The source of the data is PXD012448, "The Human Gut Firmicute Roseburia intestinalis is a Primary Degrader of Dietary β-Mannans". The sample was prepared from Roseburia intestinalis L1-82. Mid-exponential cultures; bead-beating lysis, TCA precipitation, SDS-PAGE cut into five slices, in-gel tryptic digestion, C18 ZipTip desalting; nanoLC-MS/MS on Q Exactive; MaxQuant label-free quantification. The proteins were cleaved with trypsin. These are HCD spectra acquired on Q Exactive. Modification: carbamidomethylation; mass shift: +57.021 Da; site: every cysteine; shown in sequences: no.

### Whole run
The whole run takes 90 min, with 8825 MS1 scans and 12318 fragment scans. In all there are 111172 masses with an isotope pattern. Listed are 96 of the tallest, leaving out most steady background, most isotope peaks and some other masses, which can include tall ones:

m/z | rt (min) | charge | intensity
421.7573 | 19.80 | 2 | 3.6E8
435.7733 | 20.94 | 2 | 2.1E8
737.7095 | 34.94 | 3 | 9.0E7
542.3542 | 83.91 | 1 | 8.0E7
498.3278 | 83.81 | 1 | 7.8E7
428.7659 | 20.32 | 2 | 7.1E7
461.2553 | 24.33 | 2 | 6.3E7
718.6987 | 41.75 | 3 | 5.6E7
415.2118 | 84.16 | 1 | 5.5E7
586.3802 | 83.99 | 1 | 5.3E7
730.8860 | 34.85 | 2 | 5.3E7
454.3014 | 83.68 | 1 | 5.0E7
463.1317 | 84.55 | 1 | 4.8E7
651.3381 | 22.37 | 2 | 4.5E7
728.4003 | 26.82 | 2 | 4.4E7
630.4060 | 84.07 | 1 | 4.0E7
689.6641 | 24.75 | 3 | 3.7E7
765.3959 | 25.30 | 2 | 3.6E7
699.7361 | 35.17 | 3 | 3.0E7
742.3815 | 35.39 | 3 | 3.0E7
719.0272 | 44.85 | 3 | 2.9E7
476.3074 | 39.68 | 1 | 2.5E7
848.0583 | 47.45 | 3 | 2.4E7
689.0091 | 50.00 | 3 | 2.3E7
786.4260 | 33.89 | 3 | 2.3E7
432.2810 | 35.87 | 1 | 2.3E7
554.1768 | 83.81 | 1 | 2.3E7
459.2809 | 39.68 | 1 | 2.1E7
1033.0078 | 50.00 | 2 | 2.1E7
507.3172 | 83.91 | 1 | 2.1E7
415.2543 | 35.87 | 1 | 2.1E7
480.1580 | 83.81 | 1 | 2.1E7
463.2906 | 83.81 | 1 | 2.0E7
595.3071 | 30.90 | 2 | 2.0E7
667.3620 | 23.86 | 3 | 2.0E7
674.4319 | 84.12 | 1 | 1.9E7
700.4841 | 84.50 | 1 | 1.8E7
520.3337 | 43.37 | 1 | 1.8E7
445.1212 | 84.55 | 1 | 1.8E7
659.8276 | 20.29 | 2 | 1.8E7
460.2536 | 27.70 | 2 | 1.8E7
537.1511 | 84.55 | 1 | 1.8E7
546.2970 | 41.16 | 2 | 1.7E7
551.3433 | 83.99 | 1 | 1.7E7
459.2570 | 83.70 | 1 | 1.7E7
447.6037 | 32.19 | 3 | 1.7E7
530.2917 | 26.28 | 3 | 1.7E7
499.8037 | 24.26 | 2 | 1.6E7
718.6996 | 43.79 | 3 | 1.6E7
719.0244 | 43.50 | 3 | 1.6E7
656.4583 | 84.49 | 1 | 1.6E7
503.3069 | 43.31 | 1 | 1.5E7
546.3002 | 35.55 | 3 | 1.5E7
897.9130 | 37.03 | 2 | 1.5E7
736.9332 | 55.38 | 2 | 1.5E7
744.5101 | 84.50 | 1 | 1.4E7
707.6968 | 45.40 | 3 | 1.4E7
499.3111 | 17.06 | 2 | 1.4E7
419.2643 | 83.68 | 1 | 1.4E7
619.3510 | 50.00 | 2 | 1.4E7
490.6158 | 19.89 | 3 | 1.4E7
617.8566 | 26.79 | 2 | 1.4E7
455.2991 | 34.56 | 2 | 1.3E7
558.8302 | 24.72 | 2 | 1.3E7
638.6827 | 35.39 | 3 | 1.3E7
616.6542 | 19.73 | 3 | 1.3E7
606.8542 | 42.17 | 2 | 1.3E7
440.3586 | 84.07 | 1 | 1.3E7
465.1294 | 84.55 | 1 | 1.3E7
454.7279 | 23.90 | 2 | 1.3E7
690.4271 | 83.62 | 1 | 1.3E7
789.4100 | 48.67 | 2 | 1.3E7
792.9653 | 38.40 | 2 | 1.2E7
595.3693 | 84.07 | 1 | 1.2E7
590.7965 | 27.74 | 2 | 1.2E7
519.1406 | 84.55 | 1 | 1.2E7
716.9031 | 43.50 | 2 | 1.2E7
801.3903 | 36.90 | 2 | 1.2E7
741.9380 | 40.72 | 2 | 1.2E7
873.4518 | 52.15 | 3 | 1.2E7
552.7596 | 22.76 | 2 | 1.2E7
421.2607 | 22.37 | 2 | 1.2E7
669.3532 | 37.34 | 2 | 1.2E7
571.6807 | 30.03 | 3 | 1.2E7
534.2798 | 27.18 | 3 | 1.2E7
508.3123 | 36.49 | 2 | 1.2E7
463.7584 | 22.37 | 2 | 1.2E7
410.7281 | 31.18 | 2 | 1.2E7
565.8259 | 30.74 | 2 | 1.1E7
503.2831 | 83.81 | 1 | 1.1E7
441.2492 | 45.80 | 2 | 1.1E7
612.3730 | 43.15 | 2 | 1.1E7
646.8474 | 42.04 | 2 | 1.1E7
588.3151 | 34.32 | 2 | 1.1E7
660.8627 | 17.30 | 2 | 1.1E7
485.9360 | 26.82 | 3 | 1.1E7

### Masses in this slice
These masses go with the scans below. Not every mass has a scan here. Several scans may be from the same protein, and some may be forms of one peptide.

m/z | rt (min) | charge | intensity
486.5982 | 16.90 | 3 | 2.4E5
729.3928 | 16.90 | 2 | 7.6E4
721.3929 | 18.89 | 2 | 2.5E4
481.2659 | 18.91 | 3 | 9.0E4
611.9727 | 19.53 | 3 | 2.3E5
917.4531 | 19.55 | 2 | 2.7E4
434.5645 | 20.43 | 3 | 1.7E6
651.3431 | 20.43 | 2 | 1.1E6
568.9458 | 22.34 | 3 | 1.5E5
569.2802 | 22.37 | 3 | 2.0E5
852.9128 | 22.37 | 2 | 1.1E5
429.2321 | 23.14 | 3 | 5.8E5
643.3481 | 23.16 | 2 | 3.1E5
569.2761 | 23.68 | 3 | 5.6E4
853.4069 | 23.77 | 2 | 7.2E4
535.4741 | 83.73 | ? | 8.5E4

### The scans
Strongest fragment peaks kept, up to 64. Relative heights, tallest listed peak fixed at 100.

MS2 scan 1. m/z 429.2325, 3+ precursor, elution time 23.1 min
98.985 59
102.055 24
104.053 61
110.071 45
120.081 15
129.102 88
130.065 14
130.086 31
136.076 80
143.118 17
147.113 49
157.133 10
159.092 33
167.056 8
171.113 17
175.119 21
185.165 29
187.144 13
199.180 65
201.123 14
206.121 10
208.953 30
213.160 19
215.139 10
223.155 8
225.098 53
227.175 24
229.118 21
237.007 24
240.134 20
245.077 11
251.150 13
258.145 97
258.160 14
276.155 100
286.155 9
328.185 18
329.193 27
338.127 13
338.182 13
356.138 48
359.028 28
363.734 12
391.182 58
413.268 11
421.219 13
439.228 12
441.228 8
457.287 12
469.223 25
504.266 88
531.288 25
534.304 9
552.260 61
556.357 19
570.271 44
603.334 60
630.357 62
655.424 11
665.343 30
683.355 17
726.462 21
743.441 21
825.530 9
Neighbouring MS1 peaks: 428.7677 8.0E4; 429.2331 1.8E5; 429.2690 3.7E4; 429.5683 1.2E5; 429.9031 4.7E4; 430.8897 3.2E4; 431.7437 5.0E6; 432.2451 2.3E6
Assignments:
m/z 147.113: y1 +K
m/z 276.155: y2 +E
m/z 391.182: y3 +D
m/z 504.266: y4 +L
m/z 603.334: y5 +V
m/z 534.304: y9++
m/z 356.138: b3 +MSH
m/z 469.223: b4 +I
m/z 570.271: b5 +T
m/z 683.355: b6 +I
m/z 129.102: y1-H2O
m/z 130.086: y1-NH3
m/z 258.145: y2-H2O
m/z 338.127: b3-H2O
m/z 552.260: b5-H2O
m/z 665.343: b6-H2O
m/z 441.228: a4
m/z 185.165: int. IV-CO
m/z 187.144: int. IT-CO
m/z 201.123: int. LD-CO
m/z 213.160: int. IV
m/z 215.139: int. IT
m/z 223.155: int. HI-CO
m/z 225.098: int. SH
m/z 229.118: int. LD
m/z 245.077: int. DE
m/z 251.150: int. HI
m/z 328.185: int. VLD
m/z 338.182: int. SHI
m/z 439.228: int. SHIT
m/z 102.055: E immonium
m/z 104.053: M immonium
m/z 110.071: H immonium
Interpretation: MSHITIVLDEK - 99%
Source protein: Large ribosomal subunit protein uL22 (rplV, C7GD00)

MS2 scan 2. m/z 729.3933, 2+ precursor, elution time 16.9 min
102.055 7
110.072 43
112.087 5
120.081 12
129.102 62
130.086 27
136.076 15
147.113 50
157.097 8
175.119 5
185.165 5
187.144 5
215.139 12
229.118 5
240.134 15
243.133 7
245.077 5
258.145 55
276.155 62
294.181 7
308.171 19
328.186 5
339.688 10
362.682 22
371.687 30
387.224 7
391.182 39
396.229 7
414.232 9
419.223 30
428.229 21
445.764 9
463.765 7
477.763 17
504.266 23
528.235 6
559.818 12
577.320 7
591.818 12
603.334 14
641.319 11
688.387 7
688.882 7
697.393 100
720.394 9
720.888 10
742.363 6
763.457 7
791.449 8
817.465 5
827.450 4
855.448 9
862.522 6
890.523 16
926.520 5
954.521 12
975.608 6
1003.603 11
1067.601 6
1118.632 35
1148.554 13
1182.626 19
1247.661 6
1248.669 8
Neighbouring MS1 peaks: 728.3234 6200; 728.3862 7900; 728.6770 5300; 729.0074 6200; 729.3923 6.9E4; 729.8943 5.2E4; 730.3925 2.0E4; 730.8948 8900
Against scan 1, this peptide measures about 172.10 Da heavier. Recurring here: that scan's y1, y2, y4 and y5. Shifted by that mass: that scan's b3 to 528.235 (b4 here), b4 to 641.319 (b5 here), b5 to 742.363 (b6 here), b6 to 855.448 (b7 here).
Assignments:
m/z 147.113: y1 +K
m/z 276.155: y2 +E
m/z 504.266: y4 +LD
m/z 603.334: y5 +V
m/z 817.465: y7 +TI
m/z 528.235: b4
m/z 641.319: b5 +I
m/z 742.363: b6 +T
m/z 371.687: b6++
m/z 855.448: b7 +I
m/z 428.229: b7++
m/z 954.521: b8 +V
m/z 477.763: b8++
m/z 1067.601: b9 +L
m/z 1182.626: b10 +D
m/z 591.818: b10++
m/z 129.102: y1-H2O
m/z 130.086: y1-NH3
m/z 258.145: y2-H2O
m/z 577.320: b5-CH4SO
m/z 362.682: b6-H2O++
m/z 791.449: b7-CH4SO
m/z 419.223: b7-H2O++
m/z 890.523: b8-CH4SO
m/z 1003.603: b9-CH4SO
m/z 1118.632: b10-CH4SO
m/z 827.450: a7
m/z 926.520: a8
m/z 697.393: precursor-CH4SO++
m/z 187.144: int. IT-CO
m/z 215.139: int. IT
m/z 229.118: int. LD
m/z 245.077: int. DE
m/z 328.186: int. VLD
m/z 102.055: E immonium
m/z 110.072: H immonium
m/z 112.087: R-NH3 immonium
Interpretation: RM[Oxidation]SHITIVLDEK - 99%
Source protein: Large ribosomal subunit protein uL22 (rplV, C7GD00)

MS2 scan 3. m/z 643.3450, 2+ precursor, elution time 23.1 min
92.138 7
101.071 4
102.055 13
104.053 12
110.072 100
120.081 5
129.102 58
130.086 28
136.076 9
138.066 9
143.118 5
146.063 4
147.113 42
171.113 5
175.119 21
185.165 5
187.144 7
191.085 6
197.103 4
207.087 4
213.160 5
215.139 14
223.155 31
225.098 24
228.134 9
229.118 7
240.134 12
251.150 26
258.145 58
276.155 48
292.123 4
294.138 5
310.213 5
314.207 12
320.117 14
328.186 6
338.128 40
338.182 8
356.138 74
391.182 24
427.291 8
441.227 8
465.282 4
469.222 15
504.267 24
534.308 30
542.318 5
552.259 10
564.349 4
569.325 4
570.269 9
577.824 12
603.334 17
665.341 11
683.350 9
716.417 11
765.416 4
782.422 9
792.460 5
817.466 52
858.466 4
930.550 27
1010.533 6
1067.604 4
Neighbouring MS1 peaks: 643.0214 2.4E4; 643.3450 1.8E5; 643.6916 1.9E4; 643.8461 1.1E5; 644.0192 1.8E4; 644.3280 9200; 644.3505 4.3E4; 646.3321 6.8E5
The same neutral mass as scan 1, at another charge and at about the same time. Recurring here: that scan's b5, b6, y1, y2, y3, y4, y5 and y9++.
Assignments:
m/z 147.113: y1 +K
m/z 276.155: y2 +E
m/z 391.182: y3 +D
m/z 504.267: y4 +L
m/z 603.334: y5 +V
m/z 716.417: y6 +I
m/z 817.466: y7 +T
m/z 930.550: y8 +I
m/z 1067.604: y9 +H
m/z 534.308: y9++
m/z 577.824: y10++ +S
m/z 356.138: b3 +MSH
m/z 469.222: b4 +I
m/z 570.269: b5 +T
m/z 683.350: b6 +I
m/z 782.422: b7 +V
m/z 1010.533: b9 +LD
m/z 129.102: y1-H2O
m/z 130.086: y1-NH3
m/z 258.145: y2-H2O
m/z 338.128: b3-H2O
m/z 552.259: b5-H2O
m/z 665.341: b6-H2O
m/z 191.085: a2
m/z 441.227: a4
m/z 185.165: int. IV-CO
m/z 187.144: int. IT-CO
m/z 197.103: int. SH-CO
m/z 207.087: int. SH-H2O
m/z 213.160: int. IV
m/z 215.139: int. IT
m/z 223.155: int. HI-CO
m/z 225.098: int. SH
m/z 229.118: int. LD
m/z 251.150: int. HI
m/z 314.207: int. TIV
m/z 328.186: int. VLD
m/z 338.182: int. SHI
m/z 427.291: int. ITIV
m/z 465.282: int. HITI
m/z 102.055: E immonium
m/z 104.053: M immonium
m/z 110.072: H immonium
Interpretation: MSHITIVLDEK - 99%
Source protein: Large ribosomal subunit protein uL22 (rplV, C7GD00)

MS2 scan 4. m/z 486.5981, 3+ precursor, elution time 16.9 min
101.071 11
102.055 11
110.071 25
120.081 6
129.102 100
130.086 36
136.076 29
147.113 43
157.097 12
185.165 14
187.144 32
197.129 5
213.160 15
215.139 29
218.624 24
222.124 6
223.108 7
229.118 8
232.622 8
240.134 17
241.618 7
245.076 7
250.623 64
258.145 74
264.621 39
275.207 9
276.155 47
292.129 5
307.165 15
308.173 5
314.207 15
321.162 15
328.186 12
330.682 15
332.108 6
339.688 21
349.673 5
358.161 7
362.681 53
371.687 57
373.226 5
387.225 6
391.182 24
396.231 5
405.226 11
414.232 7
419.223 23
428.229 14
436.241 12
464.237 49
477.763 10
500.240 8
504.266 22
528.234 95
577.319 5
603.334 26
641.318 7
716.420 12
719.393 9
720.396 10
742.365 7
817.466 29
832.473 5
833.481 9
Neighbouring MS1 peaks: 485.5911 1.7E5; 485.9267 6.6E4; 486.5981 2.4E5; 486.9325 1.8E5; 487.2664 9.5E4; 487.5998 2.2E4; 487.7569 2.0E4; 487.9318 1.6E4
Same neutral mass as scan 2, at another charge and at about the same time. The peaks in common include that scan's b6++, b7++, b8++, y1, y2, y4, y5 and y7.
Assignments:
m/z 147.113: y1 +K
m/z 276.155: y2 +E
m/z 504.266: y4 +LD
m/z 603.334: y5 +V
m/z 716.420: y6 +I
m/z 817.466: y7 +T
m/z 528.234: b4
m/z 264.621: b4++
m/z 641.318: b5 +I
m/z 321.162: b5++
m/z 742.365: b6 +T
m/z 371.687: b6++
m/z 428.229: b7++ +I
m/z 477.763: b8++ +V
m/z 129.102: y1-H2O
m/z 130.086: y1-NH3
m/z 258.145: y2-H2O
m/z 464.237: b4-CH4SO
m/z 577.319: b5-CH4SO
m/z 362.681: b6-H2O++
m/z 419.223: b7-H2O++
m/z 500.240: a4
m/z 185.165: int. IV-CO
m/z 187.144: int. IT-CO
m/z 197.129: int. IT-H2O
m/z 213.160: int. IV
m/z 215.139: int. IT
m/z 229.118: int. LD
m/z 245.076: int. DE
m/z 314.207: int. TIV
m/z 328.186: int. VLD
m/z 358.161: int. LDE
m/z 102.055: E immonium
m/z 110.071: H immonium
Interpretation: RM[Oxidation]SHITIVLDEK - 99%
Source protein: Large ribosomal subunit protein uL22 (rplV, C7GD00)

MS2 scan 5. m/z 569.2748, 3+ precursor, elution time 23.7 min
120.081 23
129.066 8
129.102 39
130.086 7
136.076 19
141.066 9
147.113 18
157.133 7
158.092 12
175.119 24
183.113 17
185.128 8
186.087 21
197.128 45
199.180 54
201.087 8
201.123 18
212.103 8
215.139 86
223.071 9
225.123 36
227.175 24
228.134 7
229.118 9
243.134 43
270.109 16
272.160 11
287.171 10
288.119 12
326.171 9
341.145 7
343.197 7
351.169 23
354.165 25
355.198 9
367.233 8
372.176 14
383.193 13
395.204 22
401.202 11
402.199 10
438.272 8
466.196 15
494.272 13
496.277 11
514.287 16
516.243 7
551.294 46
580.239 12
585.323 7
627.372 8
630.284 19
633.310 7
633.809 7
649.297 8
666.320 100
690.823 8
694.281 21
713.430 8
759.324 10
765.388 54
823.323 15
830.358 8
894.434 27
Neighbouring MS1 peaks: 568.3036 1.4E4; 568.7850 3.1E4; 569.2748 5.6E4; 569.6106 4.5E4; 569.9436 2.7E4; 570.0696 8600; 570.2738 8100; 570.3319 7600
Assignments:
m/z 147.113: y1 +K
m/z 351.169: y3 +GM[Oxidation]
m/z 466.196: y4 +N[Deamidated]
m/z 580.239: y5 +N
m/z 694.281: y6 +N
m/z 823.323: y7 +E
m/z 227.175: b2 +LL
m/z 514.287: b5 +ESA
m/z 627.372: b6 +I
m/z 129.102: y1-H2O
m/z 130.086: y1-NH3
m/z 287.171: y3-CH4SO
m/z 402.199: y4-CH4SO
m/z 516.243: y5-CH4SO
m/z 630.284: y6-CH4SO
m/z 759.324: y7-CH4SO
m/z 830.358: y8-CH4SO
m/z 496.277: b5-H2O
m/z 199.180: a2
Interpretation: LLESAIANAENNN[Deamidated]GM[Oxidation]K - 98%
Source protein: Large ribosomal subunit protein uL22 (rplV, C7GD00)

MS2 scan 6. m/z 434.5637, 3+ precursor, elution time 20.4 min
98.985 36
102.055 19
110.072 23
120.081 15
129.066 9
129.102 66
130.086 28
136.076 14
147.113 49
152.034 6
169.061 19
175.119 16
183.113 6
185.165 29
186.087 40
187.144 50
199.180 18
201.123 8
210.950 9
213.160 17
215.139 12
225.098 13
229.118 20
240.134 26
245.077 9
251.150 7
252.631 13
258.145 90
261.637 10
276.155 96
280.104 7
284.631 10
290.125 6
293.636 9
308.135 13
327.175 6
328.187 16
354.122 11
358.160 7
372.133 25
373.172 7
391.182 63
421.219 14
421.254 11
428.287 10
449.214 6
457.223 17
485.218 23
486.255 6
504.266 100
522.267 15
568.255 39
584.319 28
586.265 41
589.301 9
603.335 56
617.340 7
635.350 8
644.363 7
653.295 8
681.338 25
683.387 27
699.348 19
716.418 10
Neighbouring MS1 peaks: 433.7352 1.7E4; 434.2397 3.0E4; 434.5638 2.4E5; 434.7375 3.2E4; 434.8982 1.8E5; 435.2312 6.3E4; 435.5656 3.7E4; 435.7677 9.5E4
Against scan 1, this peptide measures about 15.99 Da heavier. The peaks in common include that scan's y1, y2, y3, y4 and y5. Shifted by that mass: scan 1's b3 to 372.133, b4 to 485.218, b5 to 586.265, b6 to 699.348.
Assignments:
m/z 147.113: y1 +K
m/z 276.155: y2 +E
m/z 391.182: y3 +D
m/z 504.266: y4 +L
m/z 603.335: y5 +V
m/z 716.418: y6 +I
m/z 372.133: b3 +M[Oxidation]SH
m/z 485.218: b4 +I
m/z 586.265: b5 +T
m/z 293.636: b5++
m/z 699.348: b6 +I
m/z 129.102: y1-H2O
m/z 130.086: y1-NH3
m/z 258.145: y2-H2O
m/z 373.172: y3-H2O
m/z 486.255: y4-H2O
m/z 308.135: b3-CH4SO
m/z 354.122: b3-H2O
m/z 421.219: b4-CH4SO
m/z 522.267: b5-CH4SO
m/z 568.255: b5-H2O
m/z 284.631: b5-H2O++
m/z 635.350: b6-CH4SO
m/z 681.338: b6-H2O
m/z 457.223: a4
m/z 185.165: int. IV-CO
m/z 187.144: int. IT-CO
m/z 201.123: int. LD-CO
m/z 213.160: int. IV
m/z 215.139: int. IT
m/z 225.098: int. SH
m/z 229.118: int. LD
m/z 245.077: int. DE
m/z 251.150: int. HI
m/z 328.187: int. VLD
m/z 358.160: int. LDE
m/z 102.055: E immonium
m/z 110.072: H immonium
Interpretation: M[Oxidation]SHITIVLDEK - 99%
Source protein: Large ribosomal subunit protein uL22 (rplV, C7GD00)

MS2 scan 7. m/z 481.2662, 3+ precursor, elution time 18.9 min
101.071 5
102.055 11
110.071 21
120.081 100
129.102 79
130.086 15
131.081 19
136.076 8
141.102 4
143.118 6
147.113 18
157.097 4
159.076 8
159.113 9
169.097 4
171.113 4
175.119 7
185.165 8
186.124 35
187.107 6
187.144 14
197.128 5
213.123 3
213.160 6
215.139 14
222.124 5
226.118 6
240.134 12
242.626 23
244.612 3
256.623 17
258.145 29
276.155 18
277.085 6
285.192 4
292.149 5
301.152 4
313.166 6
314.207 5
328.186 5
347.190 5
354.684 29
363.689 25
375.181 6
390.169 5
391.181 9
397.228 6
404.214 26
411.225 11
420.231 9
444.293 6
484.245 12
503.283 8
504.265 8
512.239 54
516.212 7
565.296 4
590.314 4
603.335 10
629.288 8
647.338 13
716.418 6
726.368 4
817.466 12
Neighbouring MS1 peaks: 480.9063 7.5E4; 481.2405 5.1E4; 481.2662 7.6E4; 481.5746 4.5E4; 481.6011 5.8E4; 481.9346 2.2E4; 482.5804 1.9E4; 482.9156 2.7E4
Compared with scan 2, this peptide measures about 16.00 Da lighter. Recurring here: scan 2's y1, y2, y4, y5 and y7. Shifted by that mass, divided by the ion's charge: that scan's b4 to 512.239, b6 to 726.368, b6++ to 363.689, b7++ to 420.231.
Assignments:
m/z 147.113: y1 +K
m/z 276.155: y2 +E
m/z 391.181: y3 +D
m/z 504.265: y4 +L
m/z 603.335: y5 +V
m/z 716.418: y6 +I
m/z 817.466: y7 +T
m/z 375.181: b3 +RMS
m/z 512.239: b4 +H
m/z 256.623: b4++
m/z 313.166: b5++ +I
m/z 726.368: b6 +T
m/z 363.689: b6++
m/z 420.231: b7++ +I
m/z 129.102: y1-H2O
m/z 130.086: y1-NH3
m/z 258.145: y2-H2O
m/z 354.684: b6-H2O++
m/z 411.225: b7-H2O++
m/z 484.245: a4
m/z 314.207: int. TIV
m/z 328.186: int. VLD
m/z 102.055: E immonium
m/z 110.071: H immonium
Interpretation: RMSHITIVLDEK - 99%
Source protein: Large ribosomal subunit protein uL22 (rplV, C7GD00)
Looks chimeric with: EKM[Oxidation]ELFGSVGKAE, charge 3, m/z 480.91; its peaks: y3 347.190, y4 404.214, y5 503.283, y6 590.314, y7 647.338

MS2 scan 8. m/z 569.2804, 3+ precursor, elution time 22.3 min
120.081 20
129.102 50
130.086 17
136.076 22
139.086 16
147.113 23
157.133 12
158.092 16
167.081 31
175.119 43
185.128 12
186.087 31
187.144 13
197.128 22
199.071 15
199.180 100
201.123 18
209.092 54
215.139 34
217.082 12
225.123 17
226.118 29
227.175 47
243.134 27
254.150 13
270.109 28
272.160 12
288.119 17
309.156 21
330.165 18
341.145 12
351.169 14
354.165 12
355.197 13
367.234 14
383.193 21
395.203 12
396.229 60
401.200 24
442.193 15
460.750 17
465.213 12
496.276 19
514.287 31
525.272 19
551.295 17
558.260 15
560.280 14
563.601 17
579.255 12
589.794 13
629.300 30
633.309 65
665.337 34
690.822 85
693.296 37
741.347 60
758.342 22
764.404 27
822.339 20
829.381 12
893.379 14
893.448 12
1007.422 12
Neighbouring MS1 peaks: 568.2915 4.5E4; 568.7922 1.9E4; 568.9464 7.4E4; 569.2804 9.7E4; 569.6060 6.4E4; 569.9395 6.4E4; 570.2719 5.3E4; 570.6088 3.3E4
Assignments:
m/z 147.113: y1 +K
m/z 351.169: y3 +GM[Oxidation]
m/z 465.213: y4 +N
m/z 579.255: y5 +N
m/z 693.296: y6 +N
m/z 822.339: y7 +E
m/z 893.379: y8 +A
m/z 1007.422: y9 +N
m/z 227.175: b2 +LL
m/z 514.287: b5 +ESA
m/z 129.102: y1-H2O
m/z 130.086: y1-NH3
m/z 629.300: y6-CH4SO
m/z 758.342: y7-CH4SO
m/z 829.381: y8-CH4SO
m/z 496.276: b5-H2O
m/z 199.180: a2
m/z 254.150: int. SAI-H2O
m/z 270.109: int. ESA-H2O
m/z 272.160: int. SAI
m/z 288.119: int. ESA
m/z 330.165: int. LES
m/z 401.200: int. LESA
Interpretation: LLESAIANAENNNGM[Oxidation]K at M+1 - 99%
Source protein: Large ribosomal subunit protein uL22 (rplV, C7GD00)

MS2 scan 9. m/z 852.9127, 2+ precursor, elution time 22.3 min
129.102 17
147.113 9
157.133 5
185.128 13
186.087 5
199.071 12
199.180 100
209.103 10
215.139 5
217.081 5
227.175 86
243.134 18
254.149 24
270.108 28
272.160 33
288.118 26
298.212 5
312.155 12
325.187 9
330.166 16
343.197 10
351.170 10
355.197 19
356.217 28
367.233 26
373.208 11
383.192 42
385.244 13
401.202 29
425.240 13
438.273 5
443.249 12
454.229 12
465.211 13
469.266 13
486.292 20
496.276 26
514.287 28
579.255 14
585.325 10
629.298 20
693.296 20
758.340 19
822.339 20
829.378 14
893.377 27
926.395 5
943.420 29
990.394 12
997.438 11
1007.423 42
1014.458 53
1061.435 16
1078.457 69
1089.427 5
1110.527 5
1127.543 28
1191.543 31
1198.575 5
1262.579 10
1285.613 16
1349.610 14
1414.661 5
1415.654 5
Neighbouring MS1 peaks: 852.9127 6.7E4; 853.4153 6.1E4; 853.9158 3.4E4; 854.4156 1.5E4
Against scan 5, the neutral mass is about 0.99 Da lighter. Shared peaks include scan 5's b2, b5, y1 and y3. Shifted by that mass: scan 5's y4 to 465.211, y5 to 579.255, y6 to 693.296, y7 to 822.339.
Assignments:
m/z 147.113: y1 +K
m/z 351.170: y3 +GM[Oxidation]
m/z 465.211: y4 +N
m/z 579.255: y5 +N
m/z 693.296: y6 +N
m/z 822.339: y7 +E
m/z 893.377: y8 +A
m/z 1007.423: y9 +N
m/z 1078.457: y10 +A
m/z 1191.543: y11 +I
m/z 1262.579: y12 +A
m/z 1349.610: y13 +S
m/z 227.175: b2 +LL
m/z 356.217: b3 +E
m/z 443.249: b4 +S
m/z 514.287: b5 +A
m/z 129.102: y1-H2O
m/z 629.298: y6-CH4SO
m/z 758.340: y7-CH4SO
m/z 829.378: y8-CH4SO
m/z 943.420: y9-CH4SO
m/z 990.394: y9-NH3
m/z 1014.458: y10-CH4SO
m/z 1061.435: y10-NH3
m/z 1127.543: y11-CH4SO
m/z 1198.575: y12-CH4SO
m/z 1285.613: y13-CH4SO
m/z 1414.661: y14-CH4SO
m/z 425.240: b4-H2O
m/z 496.276: b5-H2O
m/z 199.180: a2
m/z 486.292: a5
m/z 157.133: int. AI-CO
m/z 185.128: int. AI
m/z 186.087: int. AN
m/z 199.071: int. ES-H2O
m/z 215.139: int. LE-CO
m/z 217.081: int. ES
m/z 243.134: int. LE
m/z 254.149: int. SAI-H2O
m/z 270.108: int. ESA-H2O
m/z 272.160: int. SAI
m/z 288.118: int. ESA
m/z 312.155: int. LES-H2O
m/z 330.166: int. LES
m/z 343.197: int. SAIA
m/z 401.202: int. LESA
m/z 1415.654: y14-CH4SO iso1
Interpretation: LLESAIANAENNNGM[Oxidation]K - 99%
Source protein: Large ribosomal subunit protein uL22 (rplV, C7GD00)

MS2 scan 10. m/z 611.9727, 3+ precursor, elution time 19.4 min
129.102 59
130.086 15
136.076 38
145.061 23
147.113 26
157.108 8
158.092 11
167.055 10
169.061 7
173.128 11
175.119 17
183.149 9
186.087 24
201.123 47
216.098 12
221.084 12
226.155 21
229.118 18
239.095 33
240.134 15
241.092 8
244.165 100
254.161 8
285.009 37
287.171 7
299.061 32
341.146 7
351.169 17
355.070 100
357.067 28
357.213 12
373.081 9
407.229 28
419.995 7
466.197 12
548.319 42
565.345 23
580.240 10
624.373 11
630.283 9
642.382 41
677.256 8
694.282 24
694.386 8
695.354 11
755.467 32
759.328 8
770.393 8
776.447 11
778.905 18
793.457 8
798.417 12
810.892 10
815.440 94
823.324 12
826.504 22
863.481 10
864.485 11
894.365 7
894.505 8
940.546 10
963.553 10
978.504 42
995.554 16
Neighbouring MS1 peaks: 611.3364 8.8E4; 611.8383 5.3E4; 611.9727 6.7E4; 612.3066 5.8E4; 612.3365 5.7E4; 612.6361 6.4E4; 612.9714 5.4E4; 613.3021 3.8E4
Relative to scan 5, the neutral mass is about 128.09 Da heavier. Shared peaks include scan 5's y1, y3, y4, y5, y6 and y7. Moved by the same mass: scan 5's b5 to 642.382 (b6 here), b6 to 755.467 (b7 here).
Assignments:
m/z 147.113: y1 +K
m/z 351.169: y3 +GM[Oxidation]
m/z 466.197: y4 +N[Deamidated]
m/z 580.240: y5 +N
m/z 694.282: y6 +N
m/z 823.324: y7 +E
m/z 894.365: y8 +A
m/z 642.382: b6
m/z 755.467: b7 +I
m/z 826.504: b8 +A
m/z 940.546: b9 +N
m/z 129.102: y1-H2O
m/z 130.086: y1-NH3
m/z 287.171: y3-CH4SO
m/z 630.283: y6-CH4SO
m/z 677.256: y6-NH3
m/z 759.328: y7-CH4SO
m/z 624.373: b6-H2O
Interpretation: KLLESAIANAENNN[Deamidated]GM[Oxidation]K - 98%
Source protein: Large ribosomal subunit protein uL22 (rplV, C7GD00)

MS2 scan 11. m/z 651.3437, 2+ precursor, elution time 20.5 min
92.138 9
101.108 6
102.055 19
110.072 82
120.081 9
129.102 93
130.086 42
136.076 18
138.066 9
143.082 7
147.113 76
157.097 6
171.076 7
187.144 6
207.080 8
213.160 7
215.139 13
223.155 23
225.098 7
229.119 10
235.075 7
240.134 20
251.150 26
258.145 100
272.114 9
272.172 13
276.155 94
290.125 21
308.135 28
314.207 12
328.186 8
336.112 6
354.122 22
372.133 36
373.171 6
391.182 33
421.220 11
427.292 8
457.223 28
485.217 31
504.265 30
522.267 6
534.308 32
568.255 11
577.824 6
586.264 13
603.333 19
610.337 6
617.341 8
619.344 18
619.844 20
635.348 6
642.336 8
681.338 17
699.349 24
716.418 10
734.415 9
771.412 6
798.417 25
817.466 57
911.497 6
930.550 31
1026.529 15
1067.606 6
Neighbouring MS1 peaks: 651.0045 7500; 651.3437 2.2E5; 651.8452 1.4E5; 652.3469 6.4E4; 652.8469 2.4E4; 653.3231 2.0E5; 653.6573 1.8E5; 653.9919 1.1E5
Same neutral mass as scan 6, at another charge and at about the same time. Recurring here: scan 6's b5, b6, y1, y2, y3, y4, y5 and y6.
Assignments:
m/z 147.113: y1 +K
m/z 276.155: y2 +E
m/z 391.182: y3 +D
m/z 504.265: y4 +L
m/z 603.333: y5 +V
m/z 716.418: y6 +I
m/z 817.466: y7 +T
m/z 930.550: y8 +I
m/z 1067.606: y9 +H
m/z 534.308: y9++
m/z 577.824: y10++ +S
m/z 235.075: b2 +M[Oxidation]S
m/z 372.133: b3 +H
m/z 485.217: b4 +I
m/z 586.264: b5 +T
m/z 699.349: b6 +I
m/z 798.417: b7 +V
m/z 911.497: b8 +L
m/z 1026.529: b9 +D
m/z 129.102: y1-H2O
m/z 130.086: y1-NH3
m/z 258.145: y2-H2O
m/z 373.171: y3-H2O
m/z 171.076: b2-CH4SO
m/z 308.135: b3-CH4SO
m/z 354.122: b3-H2O
m/z 421.220: b4-CH4SO
m/z 522.267: b5-CH4SO
m/z 568.255: b5-H2O
m/z 635.348: b6-CH4SO
m/z 681.338: b6-H2O
m/z 734.415: b7-CH4SO
m/z 207.080: a2
m/z 457.223: a4
m/z 619.344: precursor-CH4SO++
m/z 642.336: precursor-H2O++
m/z 187.144: int. IT-CO
m/z 213.160: int. IV
m/z 215.139: int. IT
m/z 223.155: int. HI-CO
m/z 225.098: int. SH
m/z 229.119: int. LD
m/z 251.150: int. HI
m/z 314.207: int. TIV
m/z 328.186: int. VLD
m/z 427.292: int. ITIV
m/z 101.108: K immonium
m/z 102.055: E immonium
m/z 110.072: H immonium
m/z 619.844: precursor-CH4SO++ iso1
Interpretation: M[Oxidation]SHITIVLDEK - 99%
Source protein: Large ribosomal subunit protein uL22 (rplV, C7GD00)

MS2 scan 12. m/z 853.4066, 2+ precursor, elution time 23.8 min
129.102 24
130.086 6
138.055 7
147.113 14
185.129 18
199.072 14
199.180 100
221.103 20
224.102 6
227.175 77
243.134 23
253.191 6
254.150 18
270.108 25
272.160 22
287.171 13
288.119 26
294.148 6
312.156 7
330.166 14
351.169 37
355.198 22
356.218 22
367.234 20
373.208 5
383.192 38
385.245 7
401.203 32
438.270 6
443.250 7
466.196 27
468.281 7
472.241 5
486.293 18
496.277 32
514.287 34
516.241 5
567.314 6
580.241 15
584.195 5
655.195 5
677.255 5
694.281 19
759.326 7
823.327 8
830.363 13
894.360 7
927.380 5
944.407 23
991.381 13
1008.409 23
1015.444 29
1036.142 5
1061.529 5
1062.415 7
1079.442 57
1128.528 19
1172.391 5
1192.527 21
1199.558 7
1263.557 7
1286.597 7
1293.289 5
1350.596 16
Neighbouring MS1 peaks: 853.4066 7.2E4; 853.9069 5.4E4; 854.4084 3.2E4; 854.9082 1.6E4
The same neutral mass as scan 5, in a different charge state and at about the same time. The peaks in common include scan 5's b2, b5, y1, y3, y4, y5, y6 and y7.
Assignments:
m/z 147.113: y1 +K
m/z 294.148: y2 +M[Oxidation]
m/z 351.169: y3 +G
m/z 466.196: y4 +N[Deamidated]
m/z 580.241: y5 +N
m/z 694.281: y6 +N
m/z 823.327: y7 +E
m/z 894.360: y8 +A
m/z 1008.409: y9 +N
m/z 1079.442: y10 +A
m/z 1192.527: y11 +I
m/z 1263.557: y12 +A
m/z 1350.596: y13 +S
m/z 227.175: b2 +LL
m/z 356.218: b3 +E
m/z 443.250: b4 +S
m/z 514.287: b5 +A
m/z 129.102: y1-H2O
m/z 130.086: y1-NH3
m/z 287.171: y3-CH4SO
m/z 516.241: y5-CH4SO
m/z 677.255: y6-NH3
m/z 759.326: y7-CH4SO
m/z 830.363: y8-CH4SO
m/z 944.407: y9-CH4SO
m/z 991.381: y9-NH3
m/z 1015.444: y10-CH4SO
m/z 1062.415: y10-NH3
m/z 1128.528: y11-CH4SO
m/z 1199.558: y12-CH4SO
m/z 1286.597: y13-CH4SO
m/z 496.277: b5-H2O
m/z 199.180: a2
m/z 486.293: a5
m/z 185.129: int. AI
m/z 243.134: int. LE
m/z 254.150: int. SAI-H2O
m/z 270.108: int. ESA-H2O
m/z 272.160: int. SAI
m/z 288.119: int. ESA
m/z 312.156: int. LES-H2O
m/z 330.166: int. LES
m/z 401.203: int. LESA
Interpretation: LLESAIANAENNN[Deamidated]GM[Oxidation]K - 99%
Source protein: Large ribosomal subunit protein uL22 (rplV, C7GD00)

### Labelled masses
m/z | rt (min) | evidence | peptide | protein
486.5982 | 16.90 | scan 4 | RM[Oxidation]SHITIVLDEK | rplV
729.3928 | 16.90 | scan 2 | RM[Oxidation]SHITIVLDEK | rplV
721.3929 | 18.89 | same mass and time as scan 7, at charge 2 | RMSHITIVLDEK | rplV
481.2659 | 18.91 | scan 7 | RMSHITIVLDEK | rplV
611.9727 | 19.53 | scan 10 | KLLESAIANAENNN[Deamidated]GM[Oxidation]K | rplV
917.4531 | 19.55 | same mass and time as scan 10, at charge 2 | KLLESAIANAENNN[Deamidated]GM[Oxidation]K | rplV
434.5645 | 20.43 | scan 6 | M[Oxidation]SHITIVLDEK | rplV
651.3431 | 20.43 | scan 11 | M[Oxidation]SHITIVLDEK | rplV
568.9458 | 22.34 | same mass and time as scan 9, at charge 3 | LLESAIANAENNNGM[Oxidation]K | rplV
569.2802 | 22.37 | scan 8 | LLESAIANAENNNGM[Oxidation]K at M+1 | rplV
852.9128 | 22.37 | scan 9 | LLESAIANAENNNGM[Oxidation]K | rplV
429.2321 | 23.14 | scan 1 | MSHITIVLDEK | rplV
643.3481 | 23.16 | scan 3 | MSHITIVLDEK | rplV
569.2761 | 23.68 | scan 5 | LLESAIANAENNN[Deamidated]GM[Oxidation]K | rplV
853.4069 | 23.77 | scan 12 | LLESAIANAENNN[Deamidated]GM[Oxidation]K | rplV
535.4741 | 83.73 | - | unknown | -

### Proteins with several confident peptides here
- Scans 1, 2, 3, 4, 5, 6, 7, 8, 9, 10, 11 and 12: 4 peptides of Large ribosomal subunit protein uL22 (rplV, C7GD00). These scans cover residues 67-83 and 117-128 of its 128 residues.